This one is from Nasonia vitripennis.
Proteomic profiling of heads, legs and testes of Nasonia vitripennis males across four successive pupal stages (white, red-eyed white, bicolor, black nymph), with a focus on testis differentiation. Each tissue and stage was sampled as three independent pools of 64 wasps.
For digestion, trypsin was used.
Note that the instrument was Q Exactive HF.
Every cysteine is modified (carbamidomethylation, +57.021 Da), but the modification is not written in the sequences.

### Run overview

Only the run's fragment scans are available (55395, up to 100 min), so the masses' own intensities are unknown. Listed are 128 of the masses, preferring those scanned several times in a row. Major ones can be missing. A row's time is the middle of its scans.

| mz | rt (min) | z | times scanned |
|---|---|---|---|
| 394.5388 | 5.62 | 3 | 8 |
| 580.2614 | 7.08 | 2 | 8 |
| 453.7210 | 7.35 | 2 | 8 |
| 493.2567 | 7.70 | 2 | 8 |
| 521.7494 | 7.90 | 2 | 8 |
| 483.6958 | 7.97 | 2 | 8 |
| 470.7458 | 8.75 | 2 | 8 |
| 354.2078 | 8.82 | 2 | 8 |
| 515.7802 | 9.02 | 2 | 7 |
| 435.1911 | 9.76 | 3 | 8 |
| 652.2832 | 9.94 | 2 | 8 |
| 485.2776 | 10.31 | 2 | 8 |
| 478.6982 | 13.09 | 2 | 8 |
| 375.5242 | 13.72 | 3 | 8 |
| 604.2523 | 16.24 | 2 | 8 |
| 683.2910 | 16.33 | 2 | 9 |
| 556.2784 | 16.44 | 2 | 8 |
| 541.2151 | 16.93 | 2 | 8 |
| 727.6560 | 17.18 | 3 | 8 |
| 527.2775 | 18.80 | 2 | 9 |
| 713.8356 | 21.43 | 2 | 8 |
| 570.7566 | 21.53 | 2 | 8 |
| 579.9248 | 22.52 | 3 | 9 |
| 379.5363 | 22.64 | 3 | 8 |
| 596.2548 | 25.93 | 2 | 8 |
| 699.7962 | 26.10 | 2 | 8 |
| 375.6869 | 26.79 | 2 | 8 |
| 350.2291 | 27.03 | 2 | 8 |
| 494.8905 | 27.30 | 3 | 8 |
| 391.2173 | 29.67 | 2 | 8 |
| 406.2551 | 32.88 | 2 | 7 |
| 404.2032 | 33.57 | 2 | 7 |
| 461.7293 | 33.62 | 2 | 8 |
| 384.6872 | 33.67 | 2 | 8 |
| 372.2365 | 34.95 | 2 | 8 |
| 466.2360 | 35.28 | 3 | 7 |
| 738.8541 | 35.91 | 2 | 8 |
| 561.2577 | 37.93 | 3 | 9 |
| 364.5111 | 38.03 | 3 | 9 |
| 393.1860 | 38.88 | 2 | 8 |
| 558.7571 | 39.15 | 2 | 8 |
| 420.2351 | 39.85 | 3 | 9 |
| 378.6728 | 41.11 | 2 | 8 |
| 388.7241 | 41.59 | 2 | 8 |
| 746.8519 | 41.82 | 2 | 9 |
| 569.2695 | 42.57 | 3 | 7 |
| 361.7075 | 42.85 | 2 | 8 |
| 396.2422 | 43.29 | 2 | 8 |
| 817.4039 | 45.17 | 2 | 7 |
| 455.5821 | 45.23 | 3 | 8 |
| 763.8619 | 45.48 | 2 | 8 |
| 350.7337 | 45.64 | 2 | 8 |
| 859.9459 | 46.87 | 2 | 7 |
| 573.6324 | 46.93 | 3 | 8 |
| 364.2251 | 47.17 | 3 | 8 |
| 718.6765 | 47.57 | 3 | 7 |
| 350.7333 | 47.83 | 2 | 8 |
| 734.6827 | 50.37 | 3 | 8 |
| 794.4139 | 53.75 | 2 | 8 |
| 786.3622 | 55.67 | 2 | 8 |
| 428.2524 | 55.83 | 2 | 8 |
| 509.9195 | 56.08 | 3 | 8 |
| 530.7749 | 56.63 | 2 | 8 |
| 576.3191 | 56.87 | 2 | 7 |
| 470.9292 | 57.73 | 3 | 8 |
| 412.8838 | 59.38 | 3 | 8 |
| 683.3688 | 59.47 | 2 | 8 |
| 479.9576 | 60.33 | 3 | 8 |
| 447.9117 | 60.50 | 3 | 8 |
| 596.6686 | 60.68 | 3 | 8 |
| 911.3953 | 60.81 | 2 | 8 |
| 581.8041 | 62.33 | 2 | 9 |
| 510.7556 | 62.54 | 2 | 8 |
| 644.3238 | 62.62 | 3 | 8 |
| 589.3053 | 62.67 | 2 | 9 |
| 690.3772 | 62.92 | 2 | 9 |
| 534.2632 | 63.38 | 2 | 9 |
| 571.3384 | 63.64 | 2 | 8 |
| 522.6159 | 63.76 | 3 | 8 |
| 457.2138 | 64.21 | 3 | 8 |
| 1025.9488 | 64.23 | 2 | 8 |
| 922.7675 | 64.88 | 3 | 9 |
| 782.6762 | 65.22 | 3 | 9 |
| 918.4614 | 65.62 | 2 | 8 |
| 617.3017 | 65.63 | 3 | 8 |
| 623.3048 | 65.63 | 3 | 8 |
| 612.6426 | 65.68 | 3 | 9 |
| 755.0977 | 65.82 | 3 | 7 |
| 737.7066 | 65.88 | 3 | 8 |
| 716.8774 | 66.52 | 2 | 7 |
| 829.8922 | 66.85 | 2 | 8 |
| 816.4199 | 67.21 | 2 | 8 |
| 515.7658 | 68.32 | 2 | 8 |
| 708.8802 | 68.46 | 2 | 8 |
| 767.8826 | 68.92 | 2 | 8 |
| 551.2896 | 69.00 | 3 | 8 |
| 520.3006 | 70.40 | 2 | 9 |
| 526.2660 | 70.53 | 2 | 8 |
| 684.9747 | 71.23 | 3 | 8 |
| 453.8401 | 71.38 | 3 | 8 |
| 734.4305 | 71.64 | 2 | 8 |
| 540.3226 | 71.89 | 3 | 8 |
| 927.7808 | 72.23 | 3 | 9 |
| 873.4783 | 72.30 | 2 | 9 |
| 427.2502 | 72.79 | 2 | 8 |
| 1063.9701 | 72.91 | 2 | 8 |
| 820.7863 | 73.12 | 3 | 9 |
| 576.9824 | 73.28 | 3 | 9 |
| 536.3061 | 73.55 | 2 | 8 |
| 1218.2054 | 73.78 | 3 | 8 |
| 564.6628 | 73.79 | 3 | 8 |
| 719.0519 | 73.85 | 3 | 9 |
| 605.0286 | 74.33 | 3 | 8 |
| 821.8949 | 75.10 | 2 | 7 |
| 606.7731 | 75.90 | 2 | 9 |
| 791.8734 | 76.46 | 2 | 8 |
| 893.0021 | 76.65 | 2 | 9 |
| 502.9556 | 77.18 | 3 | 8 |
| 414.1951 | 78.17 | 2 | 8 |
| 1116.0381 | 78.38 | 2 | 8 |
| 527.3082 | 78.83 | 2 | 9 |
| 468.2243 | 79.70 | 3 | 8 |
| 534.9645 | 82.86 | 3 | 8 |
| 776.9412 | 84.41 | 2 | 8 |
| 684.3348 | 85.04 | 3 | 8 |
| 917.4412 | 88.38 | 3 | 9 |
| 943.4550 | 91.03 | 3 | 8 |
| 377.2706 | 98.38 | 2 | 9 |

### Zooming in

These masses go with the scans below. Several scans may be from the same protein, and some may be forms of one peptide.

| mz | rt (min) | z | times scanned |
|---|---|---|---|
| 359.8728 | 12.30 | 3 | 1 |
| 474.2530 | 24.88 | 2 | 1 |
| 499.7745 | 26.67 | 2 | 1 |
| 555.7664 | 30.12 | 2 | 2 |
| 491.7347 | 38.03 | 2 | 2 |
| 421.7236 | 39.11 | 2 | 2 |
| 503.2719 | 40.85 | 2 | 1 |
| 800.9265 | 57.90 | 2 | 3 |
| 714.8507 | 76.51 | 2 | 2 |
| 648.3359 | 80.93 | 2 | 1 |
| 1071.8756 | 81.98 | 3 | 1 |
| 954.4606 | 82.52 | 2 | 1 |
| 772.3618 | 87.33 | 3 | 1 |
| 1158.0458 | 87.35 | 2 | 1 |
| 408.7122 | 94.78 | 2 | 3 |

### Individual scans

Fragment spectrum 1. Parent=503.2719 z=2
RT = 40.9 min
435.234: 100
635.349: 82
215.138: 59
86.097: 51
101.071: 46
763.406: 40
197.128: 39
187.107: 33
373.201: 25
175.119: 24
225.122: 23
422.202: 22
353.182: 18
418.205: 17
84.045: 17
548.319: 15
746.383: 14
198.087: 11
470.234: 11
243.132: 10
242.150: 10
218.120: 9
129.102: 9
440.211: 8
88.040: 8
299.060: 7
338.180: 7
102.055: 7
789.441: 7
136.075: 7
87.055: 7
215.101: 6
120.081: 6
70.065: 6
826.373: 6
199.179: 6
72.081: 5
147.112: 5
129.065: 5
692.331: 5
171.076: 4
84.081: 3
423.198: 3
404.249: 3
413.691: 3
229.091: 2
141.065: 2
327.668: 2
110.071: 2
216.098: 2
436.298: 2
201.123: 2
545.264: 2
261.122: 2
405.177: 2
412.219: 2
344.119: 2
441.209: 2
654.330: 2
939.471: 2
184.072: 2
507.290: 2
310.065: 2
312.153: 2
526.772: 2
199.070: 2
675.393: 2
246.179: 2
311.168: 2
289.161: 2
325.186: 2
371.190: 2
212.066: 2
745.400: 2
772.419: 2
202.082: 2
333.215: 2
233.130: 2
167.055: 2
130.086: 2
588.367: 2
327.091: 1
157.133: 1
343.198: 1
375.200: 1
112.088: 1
Proposed peptides:
- ELQSLPYR | almost certain
From: 97 kDa heat shock protein (A0A7M7H8Q3)
Fragment matches: 70.07 is P immonium, 84.05 is E-18 immonium, 86.10 is L/I immonium, 101.07 is Q immonium, 102.06 is a1, 112.09 is R-17 immonium, 136.08 is Y immonium, 175.12 is y1, 198.09 is int. QS-18, 201.12 is int. SL, 215.14 is a2, 216.10 is int. QS, 225.12 is b2-18, 242.15 is int. LQ, 243.13 is b2, 261.12 is int. PY, 338.18 is y2, 343.20 is a3, 353.18 is b3-18, 371.19 is b3, 373.20 is y6-18^2, 418.21 is y3-17, 435.23 is y3, 440.21 is b4-18, 548.32 is y4, 635.35 is y5, 745.40 is y6-18, 746.38 is y6-17, 763.41 is y6

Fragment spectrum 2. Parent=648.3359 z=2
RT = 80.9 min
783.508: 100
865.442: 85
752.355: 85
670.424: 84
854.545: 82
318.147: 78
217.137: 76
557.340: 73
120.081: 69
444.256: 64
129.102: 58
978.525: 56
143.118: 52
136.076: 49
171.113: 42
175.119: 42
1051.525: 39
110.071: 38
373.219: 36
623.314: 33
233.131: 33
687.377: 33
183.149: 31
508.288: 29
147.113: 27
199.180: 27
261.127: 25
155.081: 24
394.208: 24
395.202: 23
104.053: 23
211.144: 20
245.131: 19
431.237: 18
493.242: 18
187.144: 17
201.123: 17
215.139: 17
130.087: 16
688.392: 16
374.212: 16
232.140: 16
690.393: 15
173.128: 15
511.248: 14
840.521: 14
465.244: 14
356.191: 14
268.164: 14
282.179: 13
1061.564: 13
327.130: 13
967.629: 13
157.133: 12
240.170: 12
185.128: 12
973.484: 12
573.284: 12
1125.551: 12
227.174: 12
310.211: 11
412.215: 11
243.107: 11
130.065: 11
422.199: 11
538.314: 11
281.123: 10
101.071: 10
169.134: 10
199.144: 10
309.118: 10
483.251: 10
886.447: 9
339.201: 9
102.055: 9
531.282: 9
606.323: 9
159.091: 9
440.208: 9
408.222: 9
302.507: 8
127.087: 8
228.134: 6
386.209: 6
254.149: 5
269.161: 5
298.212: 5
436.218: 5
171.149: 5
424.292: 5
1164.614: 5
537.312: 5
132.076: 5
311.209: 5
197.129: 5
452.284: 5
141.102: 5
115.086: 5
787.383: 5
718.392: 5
Proposed peptides:
- GIM(ox)LLEDLYGR | almost certain
From: Mitochondrial fission 1 protein (A0A7M7R235)
Fragment matches: 102.06 is E immonium, 104.05 is M immonium, 136.08 is Y immonium, 143.12 is a2, 171.11 is b2, 175.12 is y1, 232.14 is y2, 254.15 is b3-64, 318.15 is b3, 374.21 is int. IM(ox)L, 395.20 is y3, 431.24 is b4, 508.29 is y4, 623.31 is y5, 752.36 is y6, 865.44 is y7, 978.53 is y8, 1061.56 is y9-64, 1125.55 is y9
Apparently also in the isolation window: GDGPIALILAPTR (2+), giving 327.13 is b4, 373.22 is y3, 444.26 is y4, 511.25 is b6, 557.34 is y5, 670.42 is y6, 783.51 is y7, 854.55 is y8, 967.63 is y9

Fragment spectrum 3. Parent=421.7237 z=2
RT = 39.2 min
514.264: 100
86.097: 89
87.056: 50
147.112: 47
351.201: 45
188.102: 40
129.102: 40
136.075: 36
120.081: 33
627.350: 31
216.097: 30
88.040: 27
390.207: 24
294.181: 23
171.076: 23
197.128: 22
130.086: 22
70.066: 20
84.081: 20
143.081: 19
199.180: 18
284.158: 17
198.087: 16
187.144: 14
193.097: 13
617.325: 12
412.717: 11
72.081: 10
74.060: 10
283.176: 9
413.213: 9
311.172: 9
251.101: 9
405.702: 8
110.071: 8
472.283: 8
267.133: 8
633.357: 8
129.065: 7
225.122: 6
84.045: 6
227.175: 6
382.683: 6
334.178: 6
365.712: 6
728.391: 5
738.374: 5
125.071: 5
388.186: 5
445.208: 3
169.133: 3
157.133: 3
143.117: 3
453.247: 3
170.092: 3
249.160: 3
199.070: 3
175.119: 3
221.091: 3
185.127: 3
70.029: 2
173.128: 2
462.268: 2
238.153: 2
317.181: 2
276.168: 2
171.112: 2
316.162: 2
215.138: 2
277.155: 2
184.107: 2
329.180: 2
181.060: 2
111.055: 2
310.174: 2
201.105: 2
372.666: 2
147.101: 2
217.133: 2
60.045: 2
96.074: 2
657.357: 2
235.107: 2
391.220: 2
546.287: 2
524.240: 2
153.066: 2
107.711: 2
Proposed peptides:
- NTIYGFK | almost certain
From: 97 kDa heat shock protein (A0A7M7H8Q3)
Fragment matches: 74.06 is T immonium, 84.08 is K-17 immonium, 86.10 is L/I immonium, 87.06 is a1, 120.08 is F immonium, 129.10 is y1-18, 130.09 is y1-17, 136.08 is Y immonium, 147.11 is y1, 187.14 is int. TI-28, 188.10 is a2, 193.10 is int. YG-28, 197.13 is int. TI-18, 198.09 is b2-18, 199.07 is b2-17, 215.14 is int. TI, 216.10 is b2, 221.09 is int. YG, 276.17 is y2-18, 277.16 is y2-17, 294.18 is y2, 311.17 is b3-18, 329.18 is b3, 334.18 is y3-17, 351.20 is y3, 412.72 is p-18^2, 413.21 is p-17^2, 514.26 is y4, 627.35 is y5, 728.39 is y6

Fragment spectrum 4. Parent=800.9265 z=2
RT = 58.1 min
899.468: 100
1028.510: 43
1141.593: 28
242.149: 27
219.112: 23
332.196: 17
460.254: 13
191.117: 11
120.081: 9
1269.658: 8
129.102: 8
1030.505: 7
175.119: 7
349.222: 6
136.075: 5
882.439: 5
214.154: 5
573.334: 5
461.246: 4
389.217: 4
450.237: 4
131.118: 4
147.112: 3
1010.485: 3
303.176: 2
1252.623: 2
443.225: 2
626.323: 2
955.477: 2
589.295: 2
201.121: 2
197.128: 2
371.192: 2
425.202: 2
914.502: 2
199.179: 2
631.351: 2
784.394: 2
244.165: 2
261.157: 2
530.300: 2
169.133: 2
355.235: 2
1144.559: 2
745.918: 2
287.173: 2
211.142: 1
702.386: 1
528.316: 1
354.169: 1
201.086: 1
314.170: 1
Proposed peptides:
- AFLQIEPGNTQVQR | almost certain
From: Mitochondrial fission 1 protein (A0A7M7R235)
Fragment matches: 120.08 is F immonium, 175.12 is y1, 191.12 is a2, 214.15 is int. LQ-28, 219.11 is b2, 242.15 is int. LQ, 261.16 is int. FL, 303.18 is y2, 332.20 is b3, 355.24 is int. LQI, 371.19 is int. QIE, 389.22 is int. FLQ, 443.23 is b4-17, 450.24 is y8^2, 460.25 is b4, 530.30 is y4, 573.33 is b5, 626.32 is y11-18^2, 631.35 is y5, 702.39 is b6, 882.44 is y8-17, 899.47 is y8, 1028.51 is y9, 1141.59 is y10, 1252.62 is y11-17, 1269.66 is y11

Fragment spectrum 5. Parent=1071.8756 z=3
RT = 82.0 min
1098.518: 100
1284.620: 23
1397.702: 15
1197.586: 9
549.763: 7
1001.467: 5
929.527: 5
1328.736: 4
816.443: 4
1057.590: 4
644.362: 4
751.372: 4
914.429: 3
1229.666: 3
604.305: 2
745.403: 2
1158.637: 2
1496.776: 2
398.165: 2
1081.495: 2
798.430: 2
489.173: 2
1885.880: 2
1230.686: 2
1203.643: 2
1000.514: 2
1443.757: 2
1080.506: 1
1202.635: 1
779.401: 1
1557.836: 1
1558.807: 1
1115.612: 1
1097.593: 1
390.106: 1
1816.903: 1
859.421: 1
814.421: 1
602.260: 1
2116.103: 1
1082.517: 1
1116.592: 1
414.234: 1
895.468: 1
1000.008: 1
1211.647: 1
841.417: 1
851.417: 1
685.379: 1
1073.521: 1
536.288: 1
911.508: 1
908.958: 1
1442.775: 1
Proposed peptides:
- LKDTSVTALQTAVNDCVISVPSYFTQAER | almost certain
From: 97 kDa heat shock protein (A0A7M7H8Q3)
Fragment matches: 390.11 is int. NDC, 414.23 is int. TALQ, 489.17 is int. VNDC, 549.76 is y9^2, 604.31 is y5, 644.36 is b6, 745.40 is b7, 751.37 is y6, 779.40 is b15^2, 798.43 is b8-18, 816.44 is b8, 859.42 is b16^2, 908.96 is b17^2, 911.51 is b9-18, 914.43 is y7, 929.53 is b9, 1000.01 is b19-18^2, 1000.51 is b19-17^2, 1001.47 is y8, 1057.59 is b10, 1080.51 is y9-18, 1081.50 is y9-17, 1098.52 is y9, 1158.64 is b11, 1197.59 is y10, 1211.65 is b12-18, 1229.67 is b12, 1284.62 is y11, 1328.74 is b13, 1397.70 is y12, 1442.78 is b14, 1496.78 is y13, 1816.90 is b17, 1885.88 is y16, 2116.10 is b20

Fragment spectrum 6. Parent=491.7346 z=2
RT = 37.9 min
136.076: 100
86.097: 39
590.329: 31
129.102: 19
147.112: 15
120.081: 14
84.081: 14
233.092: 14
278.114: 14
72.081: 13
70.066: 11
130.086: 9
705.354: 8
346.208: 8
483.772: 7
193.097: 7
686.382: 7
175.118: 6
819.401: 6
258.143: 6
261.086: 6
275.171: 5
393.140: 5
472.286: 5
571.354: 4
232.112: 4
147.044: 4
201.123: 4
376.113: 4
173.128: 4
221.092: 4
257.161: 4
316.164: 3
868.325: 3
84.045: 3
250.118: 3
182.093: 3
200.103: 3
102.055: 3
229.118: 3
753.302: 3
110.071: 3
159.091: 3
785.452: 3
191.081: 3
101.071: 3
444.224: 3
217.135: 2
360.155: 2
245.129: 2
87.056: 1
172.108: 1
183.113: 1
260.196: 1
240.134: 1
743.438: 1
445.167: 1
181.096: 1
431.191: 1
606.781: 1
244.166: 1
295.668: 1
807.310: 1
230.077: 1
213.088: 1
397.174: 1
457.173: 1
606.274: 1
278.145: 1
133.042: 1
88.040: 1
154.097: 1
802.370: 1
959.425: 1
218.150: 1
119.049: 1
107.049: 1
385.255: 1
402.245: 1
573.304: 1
Proposed peptides:
- YNDPFAQK | almost certain
From: 97 kDa heat shock protein (A0A7M7H8Q3)
Fragment matches: 70.07 is P immonium, 84.05 is Q-17 immonium, 84.08 is K-17 immonium, 87.06 is N immonium, 88.04 is D immonium, 101.07 is Q immonium, 120.08 is F immonium, 129.10 is y1-18, 130.09 is y1-17, 136.08 is Y immonium, 147.11 is y1, 172.11 is int. AQ-28, 200.10 is int. AQ, 213.09 is int. DP, 217.14 is int. PF-28, 230.08 is int. ND, 245.13 is int. PF, 250.12 is a2, 257.16 is y2-18, 258.14 is y2-17, 261.09 is b2-17, 275.17 is y2, 278.11 is b2, 295.67 is y5^2, 316.16 is int. PFA, 346.21 is y3, 360.16 is int. DPF, 376.11 is b3-17, 393.14 is b3, 431.19 is int. DPFA, 444.22 is int. PFAQ, 573.30 is y5-17, 590.33 is y5, 705.35 is y6, 802.37 is y7-17, 819.40 is y7

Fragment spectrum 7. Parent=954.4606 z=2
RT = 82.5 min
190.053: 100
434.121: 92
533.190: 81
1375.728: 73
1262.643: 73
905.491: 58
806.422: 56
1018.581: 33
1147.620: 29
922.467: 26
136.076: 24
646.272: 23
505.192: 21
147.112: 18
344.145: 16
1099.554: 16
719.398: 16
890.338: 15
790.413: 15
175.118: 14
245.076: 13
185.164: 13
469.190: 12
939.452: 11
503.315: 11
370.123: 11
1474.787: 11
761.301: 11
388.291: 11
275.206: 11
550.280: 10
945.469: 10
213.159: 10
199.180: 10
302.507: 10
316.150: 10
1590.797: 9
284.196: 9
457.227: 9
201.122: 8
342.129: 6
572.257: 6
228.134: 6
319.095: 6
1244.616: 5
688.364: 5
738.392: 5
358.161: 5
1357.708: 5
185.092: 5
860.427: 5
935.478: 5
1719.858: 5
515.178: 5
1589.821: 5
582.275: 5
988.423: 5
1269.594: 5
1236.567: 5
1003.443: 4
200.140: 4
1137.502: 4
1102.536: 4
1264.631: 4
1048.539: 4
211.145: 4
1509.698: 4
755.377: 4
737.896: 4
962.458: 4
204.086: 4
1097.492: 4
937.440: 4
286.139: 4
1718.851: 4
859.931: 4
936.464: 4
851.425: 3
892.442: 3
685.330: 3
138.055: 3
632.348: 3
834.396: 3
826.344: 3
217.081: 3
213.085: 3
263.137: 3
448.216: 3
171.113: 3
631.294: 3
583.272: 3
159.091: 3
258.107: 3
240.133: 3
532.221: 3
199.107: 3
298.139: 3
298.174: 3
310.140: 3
Proposed peptides:
- (ac)-M(ox)EDVLDEIVSSEDLKK | almost certain
From: Mitochondrial fission 1 protein (A0A7M7R235)
Fragment matches: 147.11 is y1, 185.16 is int. VL-28, 190.05 is b1, 213.16 is int. VL, 217.08 is int. SE, 245.08 is int. ED, 275.21 is y2, 319.10 is b2, 344.15 is int. EDV, 358.16 is int. LDE, 370.12 is b3-64, 388.29 is y3, 434.12 is b3, 457.23 is int. EDVL, 469.19 is b4-64, 503.32 is y4, 505.19 is a4, 515.18 is b4-18, 533.19 is b4, 582.28 is b5-64, 646.27 is b5, 688.36 is y12^2, 719.40 is y6, 737.90 is y13^2, 738.39 is y13^2 M+1, 761.30 is b6, 806.42 is y7, 826.34 is b7-64, 851.43 is y15-17^2, 859.93 is y15^2, 860.43 is y15^2 M+1, 890.34 is b7, 905.49 is y8, 1018.58 is y9, 1147.62 is y10, 1262.64 is y11, 1357.71 is y12-18, 1375.73 is y12, 1474.79 is y13, 1589.82 is y14, 1718.85 is y15, 1719.86 is y15 M+1

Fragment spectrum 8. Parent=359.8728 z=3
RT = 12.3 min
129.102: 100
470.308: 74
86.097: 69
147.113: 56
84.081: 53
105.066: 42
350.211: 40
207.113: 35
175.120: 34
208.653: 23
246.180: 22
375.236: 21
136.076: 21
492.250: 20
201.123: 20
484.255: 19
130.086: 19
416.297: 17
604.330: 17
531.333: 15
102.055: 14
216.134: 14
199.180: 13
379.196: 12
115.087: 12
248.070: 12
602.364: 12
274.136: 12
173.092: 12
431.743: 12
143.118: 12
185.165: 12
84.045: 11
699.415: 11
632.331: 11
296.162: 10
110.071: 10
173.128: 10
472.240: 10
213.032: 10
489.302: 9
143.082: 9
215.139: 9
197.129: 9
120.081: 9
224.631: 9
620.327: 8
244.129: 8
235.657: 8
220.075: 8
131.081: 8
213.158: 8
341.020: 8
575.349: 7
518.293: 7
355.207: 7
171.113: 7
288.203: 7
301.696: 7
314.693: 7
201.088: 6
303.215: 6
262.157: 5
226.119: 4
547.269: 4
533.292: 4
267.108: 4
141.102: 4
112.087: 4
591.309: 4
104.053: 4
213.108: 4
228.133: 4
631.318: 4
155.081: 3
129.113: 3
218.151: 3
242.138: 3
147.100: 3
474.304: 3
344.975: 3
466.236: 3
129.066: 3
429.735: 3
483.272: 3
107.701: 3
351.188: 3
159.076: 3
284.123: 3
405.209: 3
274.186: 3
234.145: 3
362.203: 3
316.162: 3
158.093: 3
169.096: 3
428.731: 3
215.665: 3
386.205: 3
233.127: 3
Proposed peptides:
- SKYPADIRK | almost certain
From: Mitochondrial fission 1 protein (A0A7M7R235)
Fragment matches: 84.08 is K-17 immonium, 86.10 is L/I immonium, 112.09 is R-17 immonium, 129.10 is y1-18, 129.11 is R immonium, 130.09 is y1-17, 136.08 is Y immonium, 147.11 is y1, 208.65 is y3^2, 216.13 is b2, 284.12 is int. PAD, 303.22 is y2, 350.21 is y6^2, 379.20 is b3, 416.30 is y3, 431.74 is y7^2, 602.36 is y5, 699.42 is y6

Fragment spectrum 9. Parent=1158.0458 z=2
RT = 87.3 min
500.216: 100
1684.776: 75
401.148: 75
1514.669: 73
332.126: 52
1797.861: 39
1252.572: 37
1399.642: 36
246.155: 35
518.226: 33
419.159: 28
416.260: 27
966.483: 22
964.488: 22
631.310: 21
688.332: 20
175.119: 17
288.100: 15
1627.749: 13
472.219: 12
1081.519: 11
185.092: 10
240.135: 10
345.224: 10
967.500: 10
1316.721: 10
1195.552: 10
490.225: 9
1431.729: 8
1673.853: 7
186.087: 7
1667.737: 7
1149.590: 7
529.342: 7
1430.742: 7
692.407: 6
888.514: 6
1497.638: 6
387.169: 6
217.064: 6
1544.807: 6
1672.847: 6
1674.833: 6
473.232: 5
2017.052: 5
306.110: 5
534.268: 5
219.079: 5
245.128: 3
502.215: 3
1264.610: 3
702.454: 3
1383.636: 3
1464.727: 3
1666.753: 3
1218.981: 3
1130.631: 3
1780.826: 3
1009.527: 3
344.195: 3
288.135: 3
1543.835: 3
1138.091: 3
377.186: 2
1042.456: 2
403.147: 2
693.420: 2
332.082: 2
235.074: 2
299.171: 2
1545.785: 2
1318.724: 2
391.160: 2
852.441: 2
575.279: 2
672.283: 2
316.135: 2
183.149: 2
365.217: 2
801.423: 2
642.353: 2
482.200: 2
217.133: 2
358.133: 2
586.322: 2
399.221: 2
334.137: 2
Proposed peptides:
- (ac)-AAM(ox)SVIGIDFGNDNCYIAVAR | almost certain
From: 97 kDa heat shock protein (A0A7M7H8Q3)
Fragment matches: 175.12 is y1, 185.09 is b2, 217.06 is int. M(ox)S-18, 219.08 is int. AM(ox), 235.07 is int. M(ox)S, 246.16 is y2, 288.10 is int. AM(ox)S-18, 306.11 is int. AM(ox)S, 332.13 is b3, 345.22 is y3, 399.22 is int. IGID, 401.15 is b4-18, 416.26 is y4, 419.16 is b4, 500.22 is b5-18, 518.23 is b5, 529.34 is y5, 631.31 is b6, 688.33 is b7, 692.41 is y6, 801.42 is b8, 852.44 is y7, 966.48 is y8, 1081.52 is y9, 1195.55 is y10, 1252.57 is y11, 1399.64 is y12, 1497.64 is y13-17, 1514.67 is y13, 1627.75 is y14, 1666.75 is y15-18, 1667.74 is y15-17, 1684.78 is y15, 1780.83 is y16-17, 1797.86 is y16

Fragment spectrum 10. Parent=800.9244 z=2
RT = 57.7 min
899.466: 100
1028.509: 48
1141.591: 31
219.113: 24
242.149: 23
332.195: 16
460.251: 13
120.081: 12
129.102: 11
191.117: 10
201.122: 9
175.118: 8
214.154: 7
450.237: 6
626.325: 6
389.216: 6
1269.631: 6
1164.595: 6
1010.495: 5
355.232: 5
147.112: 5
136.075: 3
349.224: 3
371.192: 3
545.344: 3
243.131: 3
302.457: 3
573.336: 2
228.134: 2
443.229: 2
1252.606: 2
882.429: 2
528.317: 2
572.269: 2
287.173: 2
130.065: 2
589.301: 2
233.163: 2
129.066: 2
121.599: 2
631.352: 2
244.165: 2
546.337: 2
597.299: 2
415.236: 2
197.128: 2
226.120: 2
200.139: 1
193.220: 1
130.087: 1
The same precursor as scan 4 and at about the same time. Recurring here: that scan's b4, b5, y1, y5, y8, y8^2, y9 and y10.
Proposed peptides:
- AFLQIEPGNTQVQR | almost certain
From: Mitochondrial fission 1 protein (A0A7M7R235)
Fragment matches: 120.08 is F immonium, 175.12 is y1, 191.12 is a2, 200.14 is int. QV-28, 214.15 is int. LQ-28, 219.11 is b2, 228.13 is int. QV, 242.15 is int. LQ, 243.13 is int. IE, 332.20 is b3, 355.23 is int. LQI, 371.19 is int. QIE, 389.22 is int. FLQ, 443.23 is b4-17, 450.24 is y8^2, 460.25 is b4, 545.34 is a5, 573.34 is b5, 597.30 is int. PGNTQV, 626.33 is y11-18^2, 631.35 is y5, 899.47 is y8, 1010.50 is y9-18, 1028.51 is y9, 1141.59 is y10

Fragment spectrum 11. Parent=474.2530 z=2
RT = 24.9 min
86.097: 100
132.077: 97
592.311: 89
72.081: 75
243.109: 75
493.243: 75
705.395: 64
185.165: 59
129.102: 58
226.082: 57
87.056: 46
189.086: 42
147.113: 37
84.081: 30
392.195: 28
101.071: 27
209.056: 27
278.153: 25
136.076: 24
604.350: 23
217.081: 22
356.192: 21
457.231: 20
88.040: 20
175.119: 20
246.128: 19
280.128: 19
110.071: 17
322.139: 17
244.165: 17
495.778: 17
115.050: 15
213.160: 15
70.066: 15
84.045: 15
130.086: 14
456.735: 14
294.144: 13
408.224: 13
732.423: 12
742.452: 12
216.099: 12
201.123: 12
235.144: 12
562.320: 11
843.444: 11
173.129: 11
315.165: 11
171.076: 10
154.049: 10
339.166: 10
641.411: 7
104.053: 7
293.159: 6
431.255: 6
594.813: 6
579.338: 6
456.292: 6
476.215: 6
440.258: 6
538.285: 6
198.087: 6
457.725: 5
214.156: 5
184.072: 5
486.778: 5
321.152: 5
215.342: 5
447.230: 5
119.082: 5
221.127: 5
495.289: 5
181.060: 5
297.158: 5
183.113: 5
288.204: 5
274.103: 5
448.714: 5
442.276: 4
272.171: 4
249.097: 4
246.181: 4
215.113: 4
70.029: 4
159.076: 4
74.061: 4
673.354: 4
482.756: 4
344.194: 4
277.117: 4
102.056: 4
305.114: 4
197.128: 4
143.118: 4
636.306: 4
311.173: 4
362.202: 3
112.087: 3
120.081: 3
Proposed peptides:
- NQLVTNMK | almost certain
From: 97 kDa heat shock protein (A0A7M7H8Q3)
Fragment matches: 72.08 is V immonium, 74.06 is T immonium, 84.05 is Q-17 immonium, 84.08 is K-17 immonium, 86.10 is L/I immonium, 87.06 is a1, 101.07 is Q immonium, 104.05 is M immonium, 129.10 is y1-18, 130.09 is y1-17, 147.11 is y1, 173.13 is int. VT-28, 183.11 is int. VT-18, 185.17 is int. LV-28, 198.09 is int. TN-18, 201.12 is int. VT, 213.16 is int. LV, 215.11 is a2, 216.10 is int. TN, 226.08 is b2-17, 243.11 is b2, 278.15 is y2, 297.16 is int. VTN-18, 315.17 is int. VTN, 339.17 is b3-17, 344.19 is y6-18^2, 356.19 is b3, 392.20 is y3, 408.22 is y7-18^2, 476.22 is y4-17, 493.24 is y4, 592.31 is y5, 705.40 is y6

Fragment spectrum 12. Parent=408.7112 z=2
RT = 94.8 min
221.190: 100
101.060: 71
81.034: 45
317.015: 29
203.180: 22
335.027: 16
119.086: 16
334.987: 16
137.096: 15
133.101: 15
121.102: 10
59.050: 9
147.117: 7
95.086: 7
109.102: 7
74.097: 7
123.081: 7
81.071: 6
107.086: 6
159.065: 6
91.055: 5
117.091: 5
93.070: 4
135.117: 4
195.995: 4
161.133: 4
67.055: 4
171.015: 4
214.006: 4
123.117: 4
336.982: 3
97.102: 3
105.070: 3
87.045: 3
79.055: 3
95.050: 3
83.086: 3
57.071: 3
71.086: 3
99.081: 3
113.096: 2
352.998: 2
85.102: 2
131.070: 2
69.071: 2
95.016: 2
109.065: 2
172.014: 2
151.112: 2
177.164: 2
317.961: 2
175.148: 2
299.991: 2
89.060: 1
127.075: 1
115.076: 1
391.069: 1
Proposed peptides: none found

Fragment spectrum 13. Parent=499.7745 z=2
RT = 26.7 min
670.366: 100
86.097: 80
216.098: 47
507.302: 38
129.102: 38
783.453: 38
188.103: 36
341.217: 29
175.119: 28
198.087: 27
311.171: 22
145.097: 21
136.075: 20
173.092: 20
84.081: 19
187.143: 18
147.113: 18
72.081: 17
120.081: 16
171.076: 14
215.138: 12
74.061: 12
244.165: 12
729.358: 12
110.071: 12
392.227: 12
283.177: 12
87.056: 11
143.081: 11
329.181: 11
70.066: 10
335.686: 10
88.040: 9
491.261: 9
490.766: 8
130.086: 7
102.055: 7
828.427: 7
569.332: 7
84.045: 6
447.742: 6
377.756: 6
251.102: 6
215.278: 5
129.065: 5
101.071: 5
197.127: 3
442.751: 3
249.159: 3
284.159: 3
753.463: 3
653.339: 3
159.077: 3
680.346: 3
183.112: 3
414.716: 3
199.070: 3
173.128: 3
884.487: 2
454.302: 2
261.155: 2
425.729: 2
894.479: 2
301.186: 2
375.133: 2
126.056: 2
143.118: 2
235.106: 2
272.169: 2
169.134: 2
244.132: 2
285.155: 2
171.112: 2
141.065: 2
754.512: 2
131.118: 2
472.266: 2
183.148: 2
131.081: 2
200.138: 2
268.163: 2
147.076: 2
Relative to scan 3, the neutral mass is about 156.10 Da heavier. Recurring here: that scan's b2 and b3. Shifted by that mass: scan 3's y3 to 507.30 (y4 here), y4 to 670.37 (y5 here), y5 to 783.45 (y6 here), y6 to 884.49 (y7 here).
Proposed peptides:
- NTIYGFKR | almost certain
From: 97 kDa heat shock protein (A0A7M7H8Q3)
Fragment matches: 74.06 is T immonium, 84.08 is K-17 immonium, 86.10 is L/I immonium, 87.06 is a1, 120.08 is F immonium, 136.08 is Y immonium, 175.12 is y1, 187.14 is int. TI-28, 188.10 is a2, 197.13 is int. TI-18, 198.09 is b2-18, 199.07 is b2-17, 215.14 is int. TI, 216.10 is b2, 301.19 is a3, 311.17 is b3-18, 329.18 is b3, 335.69 is y5^2, 392.23 is y6^2, 442.75 is y7^2, 490.77 is p-18^2, 491.26 is p-17^2, 507.30 is y4, 653.34 is y5-17, 670.37 is y5, 783.45 is y6, 884.49 is y7
Apparently also in the isolation window: TAVCDIPPK (2+), giving 147.11 is y1, 173.09 is b2, 244.17 is y2, 341.22 is y3, 454.30 is y4, 729.36 is y6, 828.43 is y7

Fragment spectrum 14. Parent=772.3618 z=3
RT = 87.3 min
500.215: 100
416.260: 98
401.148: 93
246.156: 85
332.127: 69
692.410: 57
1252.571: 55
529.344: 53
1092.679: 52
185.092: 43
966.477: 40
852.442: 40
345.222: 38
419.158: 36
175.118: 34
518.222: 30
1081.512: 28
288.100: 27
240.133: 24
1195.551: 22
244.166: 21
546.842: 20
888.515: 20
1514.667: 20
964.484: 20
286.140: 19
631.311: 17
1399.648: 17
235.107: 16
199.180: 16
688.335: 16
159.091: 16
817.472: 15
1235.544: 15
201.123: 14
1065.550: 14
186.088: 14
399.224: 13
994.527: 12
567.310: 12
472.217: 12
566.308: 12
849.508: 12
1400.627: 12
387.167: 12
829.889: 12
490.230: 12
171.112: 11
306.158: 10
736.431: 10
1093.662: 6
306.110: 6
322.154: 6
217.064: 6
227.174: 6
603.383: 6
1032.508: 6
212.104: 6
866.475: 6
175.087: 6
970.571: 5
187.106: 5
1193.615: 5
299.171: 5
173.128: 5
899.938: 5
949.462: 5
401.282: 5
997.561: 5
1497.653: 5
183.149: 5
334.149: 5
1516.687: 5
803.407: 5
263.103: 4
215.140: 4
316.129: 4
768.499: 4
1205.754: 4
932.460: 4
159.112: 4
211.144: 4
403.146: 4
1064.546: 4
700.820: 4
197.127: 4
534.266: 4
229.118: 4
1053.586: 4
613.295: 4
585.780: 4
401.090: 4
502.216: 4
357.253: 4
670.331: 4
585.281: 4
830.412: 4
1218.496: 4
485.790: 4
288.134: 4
Same neutral mass as scan 9, in a different charge state and at about the same time. Shared peaks include scan 9's y6, y7, y8, y9, y10, y11, y12 and y13.
Proposed peptides:
- (ac)-AAM(ox)SVIGIDFGNDNCYIAVAR | almost certain
From: 97 kDa heat shock protein (A0A7M7H8Q3)
Fragment matches: 159.11 is int. SV-28, 171.11 is int. IG, 175.12 is y1, 185.09 is b2, 187.11 is int. SV, 201.12 is int. ID-28, 229.12 is int. ID, 235.11 is int. DF-28, 246.16 is y2, 263.10 is int. DF, 286.14 is int. GID, 288.10 is int. AM(ox)S-18, 306.11 is int. AM(ox)S, 332.13 is b3, 345.22 is y3, 399.22 is int. IGID, 401.15 is b4-18, 416.26 is y4, 419.16 is b4, 490.23 is a5, 500.22 is b5-18, 518.22 is b5, 529.34 is y5, 567.31 is b6-64, 613.30 is b6-18, 631.31 is b6, 688.34 is b7, 692.41 is y6, 852.44 is y7, 949.46 is y8-17, 966.48 is y8, 1081.51 is y9, 1195.55 is y10, 1235.54 is y11-17, 1252.57 is y11, 1399.65 is y12, 1497.65 is y13-17, 1514.67 is y13

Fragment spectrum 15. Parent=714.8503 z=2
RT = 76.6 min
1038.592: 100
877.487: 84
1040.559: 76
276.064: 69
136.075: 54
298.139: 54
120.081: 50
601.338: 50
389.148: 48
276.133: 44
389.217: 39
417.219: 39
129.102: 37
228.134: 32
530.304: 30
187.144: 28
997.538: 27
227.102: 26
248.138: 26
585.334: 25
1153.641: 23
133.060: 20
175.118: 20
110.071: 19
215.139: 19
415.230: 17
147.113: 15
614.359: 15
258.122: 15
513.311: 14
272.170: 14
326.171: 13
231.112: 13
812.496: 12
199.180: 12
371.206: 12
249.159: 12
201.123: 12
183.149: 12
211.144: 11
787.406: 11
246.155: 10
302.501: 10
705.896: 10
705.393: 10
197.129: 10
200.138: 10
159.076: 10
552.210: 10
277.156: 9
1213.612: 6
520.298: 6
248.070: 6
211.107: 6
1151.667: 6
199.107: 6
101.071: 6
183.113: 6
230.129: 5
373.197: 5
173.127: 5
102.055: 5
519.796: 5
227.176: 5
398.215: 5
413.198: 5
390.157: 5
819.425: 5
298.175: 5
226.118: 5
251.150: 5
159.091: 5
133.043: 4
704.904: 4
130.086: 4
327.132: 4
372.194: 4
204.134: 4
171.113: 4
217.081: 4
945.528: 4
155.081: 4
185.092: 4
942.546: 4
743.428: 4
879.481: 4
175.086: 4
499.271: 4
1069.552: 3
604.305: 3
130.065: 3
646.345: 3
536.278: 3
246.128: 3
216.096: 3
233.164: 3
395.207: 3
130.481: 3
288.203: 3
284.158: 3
Proposed peptides:
- DCLYYLAIGNAR | almost certain
From: Mitochondrial fission 1 protein (A0A7M7R235)
Fragment matches: 133.04 is C(cam) immonium, 136.08 is Y immonium, 175.12 is y1, 246.16 is y2, 248.07 is a2, 276.06 is b2, 389.15 is b3, 417.22 is y4, 530.30 is y5, 552.21 is b4, 601.34 is y6, 877.49 is y8, 1153.64 is y10
Apparently also in the isolation window: QFLPEVVTPAIGR (2+), giving 276.13 is b2, 389.22 is b3, 513.31 is y5, 614.36 is y6, 812.50 is y8, 1038.59 is y10, 1151.67 is y11

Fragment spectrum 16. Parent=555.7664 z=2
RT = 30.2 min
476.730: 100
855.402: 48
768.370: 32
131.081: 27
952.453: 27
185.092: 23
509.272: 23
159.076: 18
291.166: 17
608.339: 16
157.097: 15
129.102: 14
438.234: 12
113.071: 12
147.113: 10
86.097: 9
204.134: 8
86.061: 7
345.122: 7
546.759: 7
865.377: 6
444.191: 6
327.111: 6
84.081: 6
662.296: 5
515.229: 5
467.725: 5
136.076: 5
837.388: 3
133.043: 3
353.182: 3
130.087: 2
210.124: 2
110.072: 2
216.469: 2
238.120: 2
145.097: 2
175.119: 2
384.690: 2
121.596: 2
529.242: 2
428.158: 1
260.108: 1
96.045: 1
Proposed peptides:
- GTPSCVAFSGK | almost certain
From: 97 kDa heat shock protein (A0A7M7H8Q3)
Fragment matches: 84.08 is K-17 immonium, 129.10 is y1-18, 130.09 is y1-17, 131.08 is a2, 133.04 is C(cam) immonium, 147.11 is y1, 157.10 is int. PS-28, 159.08 is b2, 185.09 is int. PS, 204.13 is y2, 238.12 is b3-18, 260.11 is int. CV, 291.17 is y3, 327.11 is int. PSC-18, 345.12 is int. PSC, 384.69 is y7^2, 438.23 is y4, 444.19 is int. PSCV, 467.73 is y9-18^2, 476.73 is y9^2, 509.27 is y5, 515.23 is int. PSCVA, 546.76 is p-18^2, 608.34 is y6, 662.30 is int. PSCVAF, 768.37 is y7, 837.39 is y8-18, 855.40 is y8, 952.45 is y9

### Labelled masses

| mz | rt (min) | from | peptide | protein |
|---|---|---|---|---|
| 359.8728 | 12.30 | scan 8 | SKYPADIRK | Mitochondrial fission 1 protein (A0A7M7R235) |
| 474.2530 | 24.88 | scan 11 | NQLVTNMK | 97 kDa heat shock protein (A0A7M7H8Q3) |
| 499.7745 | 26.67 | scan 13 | NTIYGFKR | 97 kDa heat shock protein (A0A7M7H8Q3) |
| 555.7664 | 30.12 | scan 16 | GTPSCVAFSGK | 97 kDa heat shock protein (A0A7M7H8Q3) |
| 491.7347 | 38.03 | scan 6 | YNDPFAQK | 97 kDa heat shock protein (A0A7M7H8Q3) |
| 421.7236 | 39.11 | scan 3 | NTIYGFK | 97 kDa heat shock protein (A0A7M7H8Q3) |
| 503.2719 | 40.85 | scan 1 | ELQSLPYR | 97 kDa heat shock protein (A0A7M7H8Q3) |
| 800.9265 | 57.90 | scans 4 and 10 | AFLQIEPGNTQVQR | Mitochondrial fission 1 protein (A0A7M7R235) |
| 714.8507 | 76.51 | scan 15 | DCLYYLAIGNAR | Mitochondrial fission 1 protein (A0A7M7R235) |
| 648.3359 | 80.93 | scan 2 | GIM(ox)LLEDLYGR | Mitochondrial fission 1 protein (A0A7M7R235) |
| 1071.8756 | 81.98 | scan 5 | LKDTSVTALQTAVNDCVISVPSYFTQAER | 97 kDa heat shock protein (A0A7M7H8Q3) |
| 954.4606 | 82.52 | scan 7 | (ac)-M(ox)EDVLDEIVSSEDLKK | Mitochondrial fission 1 protein (A0A7M7R235) |
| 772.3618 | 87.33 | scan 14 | (ac)-AAM(ox)SVIGIDFGNDNCYIAVAR | 97 kDa heat shock protein (A0A7M7H8Q3) |
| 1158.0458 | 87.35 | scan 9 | (ac)-AAM(ox)SVIGIDFGNDNCYIAVAR | 97 kDa heat shock protein (A0A7M7H8Q3) |
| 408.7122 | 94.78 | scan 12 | no label | - |

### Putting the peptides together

- Scans 1, 3, 5, 6, 9, 11, 13, 14 and 16: 8 peptides of 97 kDa heat shock protein (A0A7M7H8Q3). These scans cover residues 2-22, 37-47, 57-72, 78-93 and 128-156 of its 859 residues.
- Scans 2, 4, 7, 8, 10 and 15: 5 peptides of Mitochondrial fission 1 protein (A0A7M7R235). These scans cover residues 7-22, 51-70, 78-89 and 102-115 of its 159 residues.